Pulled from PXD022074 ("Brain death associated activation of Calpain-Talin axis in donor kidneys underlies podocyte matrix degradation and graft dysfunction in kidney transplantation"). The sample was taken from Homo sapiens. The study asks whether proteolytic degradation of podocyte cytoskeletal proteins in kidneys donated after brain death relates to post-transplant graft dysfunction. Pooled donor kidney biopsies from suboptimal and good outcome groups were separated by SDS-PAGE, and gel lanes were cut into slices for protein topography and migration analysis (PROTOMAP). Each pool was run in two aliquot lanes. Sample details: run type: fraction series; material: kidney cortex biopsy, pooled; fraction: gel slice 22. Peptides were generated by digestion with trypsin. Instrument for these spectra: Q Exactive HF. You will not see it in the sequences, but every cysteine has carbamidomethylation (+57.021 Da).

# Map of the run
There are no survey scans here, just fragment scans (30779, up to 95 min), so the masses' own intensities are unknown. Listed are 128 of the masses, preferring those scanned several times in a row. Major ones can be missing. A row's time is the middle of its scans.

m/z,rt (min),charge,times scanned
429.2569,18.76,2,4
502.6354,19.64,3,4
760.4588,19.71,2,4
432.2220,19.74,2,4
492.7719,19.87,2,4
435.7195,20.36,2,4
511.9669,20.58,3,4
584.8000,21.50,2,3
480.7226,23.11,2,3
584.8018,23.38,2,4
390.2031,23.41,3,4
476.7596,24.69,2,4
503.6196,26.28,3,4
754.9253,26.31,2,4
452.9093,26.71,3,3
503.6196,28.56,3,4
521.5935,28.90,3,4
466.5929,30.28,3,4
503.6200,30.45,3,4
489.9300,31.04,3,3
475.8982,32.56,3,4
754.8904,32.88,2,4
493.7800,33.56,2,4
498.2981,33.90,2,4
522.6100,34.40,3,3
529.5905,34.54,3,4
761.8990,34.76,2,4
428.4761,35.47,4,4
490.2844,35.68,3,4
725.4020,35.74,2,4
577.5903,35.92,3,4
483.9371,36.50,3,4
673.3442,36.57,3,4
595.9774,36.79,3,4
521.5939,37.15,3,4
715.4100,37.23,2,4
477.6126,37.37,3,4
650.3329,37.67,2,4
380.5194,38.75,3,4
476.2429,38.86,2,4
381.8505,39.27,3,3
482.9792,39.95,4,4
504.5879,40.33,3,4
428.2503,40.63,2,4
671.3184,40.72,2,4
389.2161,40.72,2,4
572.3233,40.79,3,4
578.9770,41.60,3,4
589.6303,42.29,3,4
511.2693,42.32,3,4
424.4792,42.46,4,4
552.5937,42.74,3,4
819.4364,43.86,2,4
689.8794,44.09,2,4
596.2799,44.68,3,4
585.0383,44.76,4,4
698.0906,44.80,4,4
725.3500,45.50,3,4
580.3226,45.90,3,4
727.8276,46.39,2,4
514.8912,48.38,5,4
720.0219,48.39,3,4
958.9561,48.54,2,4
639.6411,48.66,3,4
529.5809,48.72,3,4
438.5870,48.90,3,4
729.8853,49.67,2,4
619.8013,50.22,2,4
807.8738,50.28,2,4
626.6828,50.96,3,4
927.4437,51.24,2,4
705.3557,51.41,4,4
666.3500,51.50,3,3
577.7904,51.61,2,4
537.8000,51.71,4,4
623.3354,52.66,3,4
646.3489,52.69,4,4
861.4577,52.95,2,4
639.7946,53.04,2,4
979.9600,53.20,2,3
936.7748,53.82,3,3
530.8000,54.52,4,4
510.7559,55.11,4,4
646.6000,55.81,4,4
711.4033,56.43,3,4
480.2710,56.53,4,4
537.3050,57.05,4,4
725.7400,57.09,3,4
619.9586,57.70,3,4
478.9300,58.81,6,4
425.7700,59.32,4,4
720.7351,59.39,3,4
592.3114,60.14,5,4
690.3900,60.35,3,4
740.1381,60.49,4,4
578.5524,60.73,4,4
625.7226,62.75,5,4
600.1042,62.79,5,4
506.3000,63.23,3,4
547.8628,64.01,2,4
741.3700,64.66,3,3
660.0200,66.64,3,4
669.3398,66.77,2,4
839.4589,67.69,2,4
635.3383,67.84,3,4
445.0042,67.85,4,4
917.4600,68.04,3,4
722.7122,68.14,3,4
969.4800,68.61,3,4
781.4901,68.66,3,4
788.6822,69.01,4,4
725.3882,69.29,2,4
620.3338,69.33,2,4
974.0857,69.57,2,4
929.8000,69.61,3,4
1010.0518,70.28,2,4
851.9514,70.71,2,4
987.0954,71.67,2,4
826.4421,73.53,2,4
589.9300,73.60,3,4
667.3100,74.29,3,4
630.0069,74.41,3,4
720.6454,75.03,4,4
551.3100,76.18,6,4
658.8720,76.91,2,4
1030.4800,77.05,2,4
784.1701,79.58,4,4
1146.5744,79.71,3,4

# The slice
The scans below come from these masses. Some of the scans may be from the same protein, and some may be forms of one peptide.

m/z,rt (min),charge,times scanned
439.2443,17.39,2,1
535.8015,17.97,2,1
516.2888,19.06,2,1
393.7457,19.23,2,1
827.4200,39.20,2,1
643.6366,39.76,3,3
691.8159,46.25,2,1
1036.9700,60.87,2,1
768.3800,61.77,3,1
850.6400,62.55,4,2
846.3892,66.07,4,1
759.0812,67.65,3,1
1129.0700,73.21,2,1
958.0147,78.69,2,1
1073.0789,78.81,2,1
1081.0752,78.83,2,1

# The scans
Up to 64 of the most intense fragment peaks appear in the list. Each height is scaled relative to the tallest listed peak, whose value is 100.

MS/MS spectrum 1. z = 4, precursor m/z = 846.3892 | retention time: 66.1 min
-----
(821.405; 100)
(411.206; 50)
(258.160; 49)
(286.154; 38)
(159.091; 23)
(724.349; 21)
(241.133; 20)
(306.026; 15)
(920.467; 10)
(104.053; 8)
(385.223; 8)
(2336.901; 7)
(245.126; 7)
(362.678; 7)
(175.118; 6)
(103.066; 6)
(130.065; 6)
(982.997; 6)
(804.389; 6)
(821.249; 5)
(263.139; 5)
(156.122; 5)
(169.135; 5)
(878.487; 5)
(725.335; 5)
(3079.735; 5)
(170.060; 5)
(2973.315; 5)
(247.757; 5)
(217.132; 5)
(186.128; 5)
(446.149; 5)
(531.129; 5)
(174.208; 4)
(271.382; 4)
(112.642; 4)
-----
Peak annotations: 175.12 -> y1 +R, 724.35 -> y5, 362.68 -> y5²⁺, 821.41 -> y6 +P, 411.21 -> y6²⁺, 920.47 -> y7 +V, 286.15 -> b2 +WV, 385.22 -> b3 +V, 258.16 -> a2, 263.14 -> VY internal, 104.05 -> imm(M), 159.09 -> imm(W)
Suggested sequence: WVVYTTEMN(+0.98)GKNTFWDVDGSMVPPEWHR
Conf.: tentative
Alternatives: WVVYTTEMNGKNTFWDVDGSMVPPEWHR selected as M+1 (speculative); WVVYTTEMNGKN(+0.98)TFWDVDGSMVPPEWHR (speculative)

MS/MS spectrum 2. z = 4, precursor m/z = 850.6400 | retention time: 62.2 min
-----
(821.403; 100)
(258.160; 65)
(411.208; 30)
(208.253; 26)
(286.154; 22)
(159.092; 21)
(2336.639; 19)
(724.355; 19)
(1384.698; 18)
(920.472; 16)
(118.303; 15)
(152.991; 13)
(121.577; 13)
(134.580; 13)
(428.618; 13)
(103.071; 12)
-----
Peak annotations: 724.36 -> y5, 821.40 -> y6 +P, 411.21 -> y6²⁺, 920.47 -> y7 +V, 286.15 -> b2 +WV, 258.16 -> a2, 159.09 -> imm(W)
Suggested sequence: WVVYTTEM(+15.99)N(+0.98)GKNTFWDVDGSMVPPEWHR selected as M+1
Conf.: speculative
Alternatives: WVVYTTEM(+15.99)NGKNTFWDVDGSMVPPEWHR selected as M+2 (speculative); WVVYTTEMNGKNTFWDVDGSM(+15.99)VPPEWHR selected as M+2 (speculative); WVVYTTEM(+15.99)NGKN(+0.98)TFWDVDGSMVPPEWHR selected as M+1 (speculative)

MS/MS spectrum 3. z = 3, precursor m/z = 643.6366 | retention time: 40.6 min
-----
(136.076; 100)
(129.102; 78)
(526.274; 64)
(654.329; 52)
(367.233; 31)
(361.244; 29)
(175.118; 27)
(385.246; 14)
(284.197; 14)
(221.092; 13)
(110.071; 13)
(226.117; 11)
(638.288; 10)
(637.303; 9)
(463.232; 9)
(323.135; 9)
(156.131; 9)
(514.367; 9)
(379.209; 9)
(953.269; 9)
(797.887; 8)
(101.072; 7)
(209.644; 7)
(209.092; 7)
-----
Peak annotations: 175.12 -> y1 +R, 379.21 -> y3 +FG, 526.27 -> y4 +F, 654.33 -> y5 +Q, 797.89 -> y12²⁺, 221.09 -> b2 +YG, 463.23 -> b4 +NK, 638.29 -> b10²⁺, 637.30 -> y5-NH3, 101.07 -> imm(Q), 136.08 -> imm(Y)
Suggested sequence: YGNKYYEDNKQFFGR
Conf.: firm
Alternatives: n/a

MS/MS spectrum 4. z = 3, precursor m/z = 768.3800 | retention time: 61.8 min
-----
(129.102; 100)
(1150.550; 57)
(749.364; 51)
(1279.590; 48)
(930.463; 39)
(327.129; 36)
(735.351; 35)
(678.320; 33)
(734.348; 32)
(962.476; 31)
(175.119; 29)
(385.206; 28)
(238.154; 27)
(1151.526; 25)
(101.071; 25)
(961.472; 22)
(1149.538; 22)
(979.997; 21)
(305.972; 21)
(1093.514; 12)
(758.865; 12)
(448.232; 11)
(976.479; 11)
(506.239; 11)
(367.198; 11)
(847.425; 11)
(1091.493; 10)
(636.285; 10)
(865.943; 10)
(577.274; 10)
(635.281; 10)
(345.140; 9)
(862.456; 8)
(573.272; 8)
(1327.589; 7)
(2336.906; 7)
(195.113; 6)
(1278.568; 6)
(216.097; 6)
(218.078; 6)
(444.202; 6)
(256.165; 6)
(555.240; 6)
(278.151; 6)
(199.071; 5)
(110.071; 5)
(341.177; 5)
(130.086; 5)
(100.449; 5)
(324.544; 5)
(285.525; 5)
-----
Peak annotations: 175.12 -> y1 +R, 448.23 -> y3 +LC, 577.27 -> y4 +E, 678.32 -> y5 +T, 749.36 -> y6 +A, 976.48 -> y8 +NL, 865.94 -> y14²⁺, 930.46 -> y15²⁺ +E, 980.00 -> y16²⁺ +V, 345.14 -> b3 +ESQ, 444.20 -> b4 +V, 199.07 -> b2-H2O, 327.13 -> b3-H2O, 555.24 -> b5-H2O, 101.07 -> imm(Q)
Suggested sequence: ESQVELREQIDNLATELCR
Conf.: firm
Alternatives: n/a

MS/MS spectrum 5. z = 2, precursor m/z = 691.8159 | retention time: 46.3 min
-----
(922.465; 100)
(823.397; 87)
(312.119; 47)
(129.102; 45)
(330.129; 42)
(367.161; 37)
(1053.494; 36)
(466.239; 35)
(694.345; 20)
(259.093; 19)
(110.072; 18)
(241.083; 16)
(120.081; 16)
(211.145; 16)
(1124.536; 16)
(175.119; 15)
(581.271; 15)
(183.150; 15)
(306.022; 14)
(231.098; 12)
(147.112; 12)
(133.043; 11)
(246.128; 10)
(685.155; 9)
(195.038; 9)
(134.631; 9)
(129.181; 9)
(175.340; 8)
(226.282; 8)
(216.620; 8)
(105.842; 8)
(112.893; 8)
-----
Peak annotations: 175.12 -> y1 +R, 466.24 -> y3 +QY, 581.27 -> y4 +D, 694.35 -> y5 +I, 823.40 -> y6 +E, 922.47 -> y7 +V, 1053.49 -> y8 +M, 1124.54 -> y9 +A, 259.09 -> b2 +EE, 330.13 -> b3 +A, 241.08 -> b2-H2O, 312.12 -> b3-H2O, 231.10 -> a2
Suggested sequence: EEAMVEIDQYR
Conf.: firm
Alternatives: n/a

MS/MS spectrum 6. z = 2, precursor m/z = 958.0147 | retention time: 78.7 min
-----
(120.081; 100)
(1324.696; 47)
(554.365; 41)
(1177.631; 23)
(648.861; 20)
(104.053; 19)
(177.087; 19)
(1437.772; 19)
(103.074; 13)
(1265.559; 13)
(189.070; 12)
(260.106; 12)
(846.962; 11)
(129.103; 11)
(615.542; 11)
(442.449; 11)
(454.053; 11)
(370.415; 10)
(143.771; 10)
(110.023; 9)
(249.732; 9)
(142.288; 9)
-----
Peak annotations: 177.09 -> y2 +AS, 554.37 -> b5, 1177.63 -> b12, 1324.70 -> b13 +F, 1437.77 -> b14 +L, 189.07 -> GM internal, 260.11 -> GMA internal, 104.05 -> imm(M), 120.08 -> imm(F)
Suggested sequence: KNVLVTGGFFGGFLLGMAS
Conf.: good
Alternatives: n/a

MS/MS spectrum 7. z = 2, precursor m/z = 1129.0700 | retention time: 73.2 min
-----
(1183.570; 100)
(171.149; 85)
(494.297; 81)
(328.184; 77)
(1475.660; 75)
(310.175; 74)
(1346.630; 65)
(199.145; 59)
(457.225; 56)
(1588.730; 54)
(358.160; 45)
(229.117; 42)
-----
Peak annotations: 310.18 -> y2 +YK, 494.30 -> y4 +AL, 1183.57 -> y10, 1346.63 -> y11 +Y, 1475.66 -> y12 +E, 199.15 -> b2 +VV, 328.18 -> b3 +E, 171.15 -> a2, 229.12 -> VE internal, 358.16 -> ELD internal, 457.23 -> VELD internal
Suggested sequence: VVELDLLEYGNQFQDALYK
Conf.: good
Alternatives: n/a

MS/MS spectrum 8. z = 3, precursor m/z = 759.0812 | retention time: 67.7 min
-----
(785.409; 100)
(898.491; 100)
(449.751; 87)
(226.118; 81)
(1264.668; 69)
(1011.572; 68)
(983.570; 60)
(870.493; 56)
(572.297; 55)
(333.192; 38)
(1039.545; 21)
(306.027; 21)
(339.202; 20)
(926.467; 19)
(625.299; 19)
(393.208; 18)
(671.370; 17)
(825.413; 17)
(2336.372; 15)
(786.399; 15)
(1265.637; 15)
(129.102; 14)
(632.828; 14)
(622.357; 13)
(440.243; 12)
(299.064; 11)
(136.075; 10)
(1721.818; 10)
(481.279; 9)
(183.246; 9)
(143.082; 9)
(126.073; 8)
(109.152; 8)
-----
Peak annotations: 333.19 -> y2 +WK, 625.30 -> y4 +YE, 825.41 -> y6 +SI, 926.47 -> y7 +T, 1039.55 -> y8 +I, 1264.67 -> y10 +PQ, 632.83 -> y10²⁺, 572.30 -> b5, 671.37 -> b6 +V, 785.41 -> b7 +N, 393.21 -> b7²⁺, 898.49 -> b8 +L, 449.75 -> b8²⁺, 1011.57 -> b9 +I, 129.10 -> y1-H2O, 870.49 -> a8, 143.08 -> AA internal, 226.12 -> PQ internal, 339.20 -> IPQ internal, 136.08 -> imm(Y)
Suggested sequence: RLAACVNLIPQITSIYEWK
Conf.: firm
Alternatives: n/a

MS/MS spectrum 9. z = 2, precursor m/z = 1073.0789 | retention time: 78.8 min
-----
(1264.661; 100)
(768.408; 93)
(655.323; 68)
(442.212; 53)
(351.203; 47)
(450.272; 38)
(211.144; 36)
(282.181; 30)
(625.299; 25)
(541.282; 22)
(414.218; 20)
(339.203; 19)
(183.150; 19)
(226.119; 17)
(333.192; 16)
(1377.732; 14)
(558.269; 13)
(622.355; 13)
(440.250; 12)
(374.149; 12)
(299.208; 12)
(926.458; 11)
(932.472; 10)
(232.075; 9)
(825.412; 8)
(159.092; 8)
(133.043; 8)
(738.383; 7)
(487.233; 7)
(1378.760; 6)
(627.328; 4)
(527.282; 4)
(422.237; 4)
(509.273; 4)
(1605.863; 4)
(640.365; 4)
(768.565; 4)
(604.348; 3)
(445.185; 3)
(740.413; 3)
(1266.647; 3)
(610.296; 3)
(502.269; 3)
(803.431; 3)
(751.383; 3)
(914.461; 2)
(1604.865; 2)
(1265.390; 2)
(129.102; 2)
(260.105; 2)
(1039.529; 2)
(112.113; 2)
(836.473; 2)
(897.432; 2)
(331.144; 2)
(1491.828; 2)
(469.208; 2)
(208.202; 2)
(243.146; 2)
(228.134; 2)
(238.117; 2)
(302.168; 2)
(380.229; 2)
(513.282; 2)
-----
Relative to scan 8, the neutral mass is about 130.08 Da lighter. The peaks in common include that scan's y2, y4, y6, y7 and y10. Moved by the same mass: scan 8's b5 to 442.21 (b4 here), b6 to 541.28 (b5 here), b7 to 655.32 (b6 here), b8 to 768.41 (b7 here).
Peak annotations: 333.19 -> y2 +WK, 625.30 -> y4 +YE, 738.38 -> y5 +I, 825.41 -> y6 +S, 926.46 -> y7 +T, 1264.66 -> y10 +PQI, 1377.73 -> y11 +I, 1604.87 -> y13 +NL, 211.14 -> b2 +(+26.02)-LA, 282.18 -> b3 +A, 442.21 -> b4 +C, 541.28 -> b5 +V, 655.32 -> b6 +N, 768.41 -> b7 +L, 129.10 -> y1-H2O, 751.38 -> b7-NH3, 112.11 -> a1, 183.15 -> a2, 414.22 -> a4, 513.28 -> a5, 627.33 -> a6, 740.41 -> a7, 226.12 -> PQ internal, 228.13 -> NL internal, 232.08 -> AC internal, 260.11 -> CV internal, 302.17 -> ITS internal, 331.14 -> ACV internal, 339.20 -> IPQ internal, 374.15 -> CVN internal, 440.25 -> PQIT internal, 445.19 -> ACVN internal, 487.23 -> CVNL internal, 527.28 -> PQITS internal, 640.37 -> PQITSI internal, 133.04 -> imm(C(cam)), 159.09 -> imm(W), 1605.86 -> y13 isotope
Suggested sequence: (+26.02)-LAACVNLIPQITSIYEWK
Conf.: good
Alternatives: n/a

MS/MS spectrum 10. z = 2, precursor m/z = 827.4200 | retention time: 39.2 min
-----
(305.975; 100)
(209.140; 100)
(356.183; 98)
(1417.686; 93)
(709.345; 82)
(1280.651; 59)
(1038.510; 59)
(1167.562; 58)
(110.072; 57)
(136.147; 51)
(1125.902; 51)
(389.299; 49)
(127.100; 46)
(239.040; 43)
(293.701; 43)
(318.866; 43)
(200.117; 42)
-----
Peak annotations: 1038.51 -> y9, 1167.56 -> y10 +E, 1280.65 -> y11 +L, 1417.69 -> y12 +H, 709.35 -> y12²⁺, 356.18 -> b3-H2O, 209.14 -> a2, 110.07 -> imm(H)
Suggested sequence: HVHLENATEYATLR
Conf.: good
Alternatives: n/a

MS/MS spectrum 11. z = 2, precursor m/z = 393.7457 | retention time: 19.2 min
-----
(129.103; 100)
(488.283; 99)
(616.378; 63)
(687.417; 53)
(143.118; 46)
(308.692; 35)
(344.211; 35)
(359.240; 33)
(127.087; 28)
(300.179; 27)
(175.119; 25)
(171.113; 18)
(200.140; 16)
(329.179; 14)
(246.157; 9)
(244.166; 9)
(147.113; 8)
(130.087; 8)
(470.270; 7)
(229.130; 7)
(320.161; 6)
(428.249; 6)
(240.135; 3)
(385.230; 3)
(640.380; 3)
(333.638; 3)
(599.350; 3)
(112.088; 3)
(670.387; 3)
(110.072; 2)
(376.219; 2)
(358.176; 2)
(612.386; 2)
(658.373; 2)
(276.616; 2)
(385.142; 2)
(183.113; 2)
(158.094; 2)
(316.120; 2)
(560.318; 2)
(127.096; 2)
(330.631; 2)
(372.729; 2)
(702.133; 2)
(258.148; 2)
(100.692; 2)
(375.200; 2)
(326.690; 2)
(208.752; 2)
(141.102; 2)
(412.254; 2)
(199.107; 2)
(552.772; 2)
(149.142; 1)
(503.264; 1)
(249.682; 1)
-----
Peak annotations: 175.12 -> y1 +R, 246.16 -> y2 +A, 359.24 -> y3 +I, 488.28 -> y4 +E, 616.38 -> y5 +K, 308.69 -> y5²⁺, 687.42 -> y6 +A, 344.21 -> y6²⁺, 171.11 -> b2 +VA, 428.25 -> b4 +KE, 158.09 -> y1-NH3, 229.13 -> y2-NH3, 470.27 -> y4-H2O, 599.35 -> y5-NH3, 300.18 -> y5-NH3²⁺, 670.39 -> y6-NH3, 143.12 -> a2, 385.23 -> precursor-NH3²⁺, 200.14 -> AK internal, 112.09 -> imm(R-NH3)
Suggested sequence: VAKEIAR
Conf.: firm
Alternatives: n/a

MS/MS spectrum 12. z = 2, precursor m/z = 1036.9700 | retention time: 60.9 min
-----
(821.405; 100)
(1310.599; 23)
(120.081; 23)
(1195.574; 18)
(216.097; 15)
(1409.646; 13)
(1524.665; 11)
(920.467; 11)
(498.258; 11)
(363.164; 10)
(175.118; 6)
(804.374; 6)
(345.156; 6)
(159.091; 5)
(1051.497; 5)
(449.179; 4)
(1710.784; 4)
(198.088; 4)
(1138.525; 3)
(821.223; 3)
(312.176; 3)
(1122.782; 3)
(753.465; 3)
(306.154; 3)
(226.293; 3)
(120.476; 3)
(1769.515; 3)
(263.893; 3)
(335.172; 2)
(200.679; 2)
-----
Peak annotations: 175.12 -> y1 +R, 312.18 -> y2 +H, 498.26 -> y3 +W, 821.41 -> y6 +PPE, 920.47 -> y7 +V, 1051.50 -> y8 +M, 1138.53 -> y9 +S, 1195.57 -> y10 +G, 1310.60 -> y11 +D, 1409.65 -> y12 +V, 1524.67 -> y13 +D, 1710.78 -> y14 +W, 216.10 -> b2 +NT, 363.16 -> b3 +F, 804.37 -> y6-NH3, 198.09 -> b2-H2O, 345.16 -> b3-H2O, 335.17 -> a3, 449.18 -> FWD internal, 120.08 -> imm(F), 159.09 -> imm(W)
Suggested sequence: NTFWDVDGSMVPPEWHR
Conf.: firm
Alternatives: n/a

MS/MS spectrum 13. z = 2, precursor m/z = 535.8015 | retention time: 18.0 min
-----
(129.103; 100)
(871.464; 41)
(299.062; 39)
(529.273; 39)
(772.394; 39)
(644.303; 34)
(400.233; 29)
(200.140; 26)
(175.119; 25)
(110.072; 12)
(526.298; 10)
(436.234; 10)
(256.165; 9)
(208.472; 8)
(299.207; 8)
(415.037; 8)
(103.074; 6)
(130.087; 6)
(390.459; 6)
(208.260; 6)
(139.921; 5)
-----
Peak annotations: 175.12 -> y1 +R, 400.23 -> y3 +PQ, 529.27 -> y4 +E, 644.30 -> y5 +D, 772.39 -> y6 +K, 871.46 -> y7 +V, 436.23 -> y7²⁺, 200.14 -> b2 +AK, 299.21 -> b3 +V
Suggested sequence: AKVKDEPQR
Conf.: firm
Alternatives: n/a

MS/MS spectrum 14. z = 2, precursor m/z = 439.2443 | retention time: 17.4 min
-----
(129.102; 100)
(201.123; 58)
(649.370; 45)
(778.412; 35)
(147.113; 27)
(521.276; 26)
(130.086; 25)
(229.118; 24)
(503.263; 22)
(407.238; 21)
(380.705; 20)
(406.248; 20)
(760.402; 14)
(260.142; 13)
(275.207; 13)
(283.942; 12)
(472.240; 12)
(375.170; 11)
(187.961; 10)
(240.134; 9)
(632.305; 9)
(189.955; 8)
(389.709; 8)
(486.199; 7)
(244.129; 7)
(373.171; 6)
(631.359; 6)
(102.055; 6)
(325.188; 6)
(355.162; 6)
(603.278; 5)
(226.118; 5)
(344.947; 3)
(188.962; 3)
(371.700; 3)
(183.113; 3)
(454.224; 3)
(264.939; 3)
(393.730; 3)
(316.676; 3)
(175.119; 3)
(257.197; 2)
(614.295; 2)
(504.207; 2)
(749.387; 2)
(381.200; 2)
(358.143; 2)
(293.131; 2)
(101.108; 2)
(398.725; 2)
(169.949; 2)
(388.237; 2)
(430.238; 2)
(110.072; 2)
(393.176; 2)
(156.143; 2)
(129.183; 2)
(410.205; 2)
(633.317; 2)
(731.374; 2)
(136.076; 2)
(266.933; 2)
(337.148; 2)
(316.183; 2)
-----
Peak annotations: 147.11 -> y1 +K, 275.21 -> y2 +K, 406.25 -> y3 +M, 521.28 -> y4 +D, 649.37 -> y5 +K, 325.19 -> y5²⁺, 778.41 -> y6 +E, 389.71 -> y6²⁺, 229.12 -> b2 +VE, 472.24 -> b4 +KD, 603.28 -> b5 +M, 731.37 -> b6 +K, 129.10 -> y1-H2O, 130.09 -> y1-NH3, 257.20 -> y2-H2O, 388.24 -> y3-H2O, 503.26 -> y4-H2O, 631.36 -> y5-H2O, 316.18 -> y5-H2O²⁺, 316.68 -> y5-NH3²⁺, 760.40 -> y6-H2O, 380.71 -> y6-H2O²⁺, 381.20 -> y6-NH3²⁺, 201.12 -> a2, 430.24 -> precursor-H2O²⁺, 244.13 -> KD internal, 260.14 -> MK internal, 355.16 -> EKD-H2O internal, 373.17 -> EKD internal, 375.17 -> KDM internal, 101.11 -> imm(K), 102.06 -> imm(E)
Suggested sequence: VEKDMKK
Conf.: firm
Alternatives: n/a

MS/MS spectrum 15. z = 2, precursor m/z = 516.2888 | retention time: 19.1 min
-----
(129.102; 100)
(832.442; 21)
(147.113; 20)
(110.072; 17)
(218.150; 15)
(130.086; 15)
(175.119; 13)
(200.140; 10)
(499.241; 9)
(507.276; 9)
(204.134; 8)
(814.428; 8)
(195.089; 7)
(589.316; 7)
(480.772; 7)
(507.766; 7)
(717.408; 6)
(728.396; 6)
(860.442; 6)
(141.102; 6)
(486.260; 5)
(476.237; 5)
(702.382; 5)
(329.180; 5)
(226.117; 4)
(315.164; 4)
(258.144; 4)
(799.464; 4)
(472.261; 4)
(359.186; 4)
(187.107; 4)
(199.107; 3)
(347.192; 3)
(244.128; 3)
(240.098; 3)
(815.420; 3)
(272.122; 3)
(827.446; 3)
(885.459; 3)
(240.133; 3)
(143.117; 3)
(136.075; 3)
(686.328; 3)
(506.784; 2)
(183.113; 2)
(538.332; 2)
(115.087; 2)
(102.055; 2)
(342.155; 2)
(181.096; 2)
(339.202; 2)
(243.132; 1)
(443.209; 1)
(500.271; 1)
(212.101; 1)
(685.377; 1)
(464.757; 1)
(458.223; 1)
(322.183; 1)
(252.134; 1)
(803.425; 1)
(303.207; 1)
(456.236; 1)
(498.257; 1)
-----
Peak annotations: 147.11 -> y1 +K, 218.15 -> y2 +A, 347.19 -> y3 +E, 476.24 -> y4 +E, 589.32 -> y5 +L, 717.41 -> y6 +K, 832.44 -> y7 +D, 480.77 -> y8²⁺ +K, 200.14 -> b2 +AK, 315.16 -> b3 +D, 685.38 -> b6 +KLE, 814.43 -> b7 +E, 885.46 -> b8 +A, 129.10 -> y1-H2O, 130.09 -> y1-NH3, 329.18 -> y3-H2O, 458.22 -> y4-H2O, 815.42 -> y7-NH3, 472.26 -> y8-NH3²⁺, 183.11 -> b2-NH3, 538.33 -> b5-H2O, 507.28 -> precursor-H2O²⁺, 443.21 -> LEEA internal, 500.27 -> KLEE internal, 102.06 -> imm(E)
Suggested sequence: AKDKLEEAK
Conf.: firm
Alternatives: n/a

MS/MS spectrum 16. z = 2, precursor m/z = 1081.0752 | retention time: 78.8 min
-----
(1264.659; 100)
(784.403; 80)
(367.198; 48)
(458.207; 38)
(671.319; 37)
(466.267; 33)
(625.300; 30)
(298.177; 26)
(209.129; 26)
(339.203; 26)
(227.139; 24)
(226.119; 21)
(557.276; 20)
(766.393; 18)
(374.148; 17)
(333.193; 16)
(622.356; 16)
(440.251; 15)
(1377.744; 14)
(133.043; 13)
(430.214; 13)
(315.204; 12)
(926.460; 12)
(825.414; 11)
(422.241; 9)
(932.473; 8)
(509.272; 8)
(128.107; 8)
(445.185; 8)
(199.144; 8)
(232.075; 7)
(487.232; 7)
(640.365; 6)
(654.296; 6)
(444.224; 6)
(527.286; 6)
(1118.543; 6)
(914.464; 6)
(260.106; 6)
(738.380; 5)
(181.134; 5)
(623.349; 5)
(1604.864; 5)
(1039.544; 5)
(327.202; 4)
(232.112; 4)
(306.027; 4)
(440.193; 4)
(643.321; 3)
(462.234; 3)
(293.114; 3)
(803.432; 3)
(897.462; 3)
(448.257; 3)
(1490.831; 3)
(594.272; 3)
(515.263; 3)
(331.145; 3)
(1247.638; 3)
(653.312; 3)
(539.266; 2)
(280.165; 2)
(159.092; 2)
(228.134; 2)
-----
Relative to scan 9, this peptide measures about 15.99 Da heavier. The peaks in common include that scan's y2, y4, y5, y6, y7, y10, y11 and y13. Moved by the same mass: scan 9's b2 to 227.14, b3 to 298.18, b4 to 458.21, b5 to 557.28, b6 to 671.32.
Peak annotations: 333.19 -> y2 +WK, 462.23 -> y3 +E, 625.30 -> y4 +Y, 738.38 -> y5 +I, 825.41 -> y6 +S, 926.46 -> y7 +T, 1039.54 -> y8 +I, 1264.66 -> y10 +PQ, 1377.74 -> y11 +I, 1490.83 -> y12 +L, 1604.86 -> y13 +N, 227.14 -> b2 +(+42.01)-LA, 298.18 -> b3 +A, 458.21 -> b4 +C, 557.28 -> b5 +V, 671.32 -> b6 +N, 784.40 -> b7 +L, 444.22 -> y3-H2O, 1247.64 -> y10-NH3, 209.13 -> b2-H2O, 280.17 -> b3-H2O, 440.19 -> b4-H2O, 539.27 -> b5-H2O, 653.31 -> b6-H2O, 654.30 -> b6-NH3, 766.39 -> b7-H2O, 128.11 -> a1, 199.14 -> a2, 430.21 -> a4, 643.32 -> a6, 226.12 -> PQ internal, 228.13 -> NL internal, 232.08 -> AC internal, 232.11 -> CV-CO internal, 260.11 -> CV internal, 293.11 -> YE internal, 327.20 -> VNL internal, 331.15 -> ACV internal, 339.20 -> IPQ internal, 374.15 -> CVN internal, 440.25 -> PQIT internal, 445.19 -> ACVN internal, 487.23 -> CVNL internal, 527.29 -> PQITS internal, 640.37 -> PQITSI internal, 133.04 -> imm(C(cam)), 159.09 -> imm(W)
Suggested sequence: (+42.01)-LAACVNLIPQITSIYEWK
Conf.: good
Alternatives: n/a

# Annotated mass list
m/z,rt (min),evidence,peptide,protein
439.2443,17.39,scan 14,VEKDMKK,FUNDC2
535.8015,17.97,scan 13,AKVKDEPQR,HMGN4 (or a close relative)
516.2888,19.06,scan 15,AKDKLEEAK,ATP6V1G3
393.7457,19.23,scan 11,VAKEIAR,CUTA
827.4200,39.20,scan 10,HVHLENATEYATLR,C11orf52
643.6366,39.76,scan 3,YGNKYYEDNKQFFGR,NDUFA12
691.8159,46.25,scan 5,EEAMVEIDQYR,ATP6V1G3
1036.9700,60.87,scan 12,NTFWDVDGSMVPPEWHR,NDUFA12
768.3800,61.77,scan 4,ESQVELREQIDNLATELCR,SNAPIN
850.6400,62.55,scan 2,WVVYTTEM(+15.99)N(+0.98)GKNTFWDVDGSMVPPEWHR selected as M+1 (only a guess),"NDUFA12, if the peptide is right"
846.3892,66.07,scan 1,WVVYTTEMN(+0.98)GKNTFWDVDGSMVPPEWHR (only a guess),"NDUFA12, if the peptide is right"
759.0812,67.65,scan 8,RLAACVNLIPQITSIYEWK,CUTA
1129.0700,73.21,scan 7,VVELDLLEYGNQFQDALYK,GLRX2
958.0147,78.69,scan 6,KNVLVTGGFFGGFLLGMAS,FUNDC2
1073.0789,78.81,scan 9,(+26.02)-LAACVNLIPQITSIYEWK,CUTA
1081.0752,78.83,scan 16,(+42.01)-LAACVNLIPQITSIYEWK,CUTA

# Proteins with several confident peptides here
- Scans 3 and 12: 2 peptides of NADH dehydrogenase [ubiquinone] 1 alpha subcomplex subunit 12 (NDUFA12, Q9UI09). These scans cover residues 44-58 and 72-88 of its 145 residues. Scans 1 and 2 may belong here too.
- Scans 5 and 15: 2 peptides of V-type proton ATPase subunit G 3 (ATP6V1G3, Q96LB4). These scans cover residues 18-26 and 38-48 of its 118 residues.
- Scans 6 and 14: 2 peptides of FUN14 domain-containing protein 2 (FUNDC2, Q9BWH2). These scans cover residues 135-141 and 171-189 of its 189 residues.
- Scans 8, 9, 11 and 16: 3 peptides of Protein CutA (CUTA, O60888). These scans cover residues 80-86 and 92-110 of its 179 residues.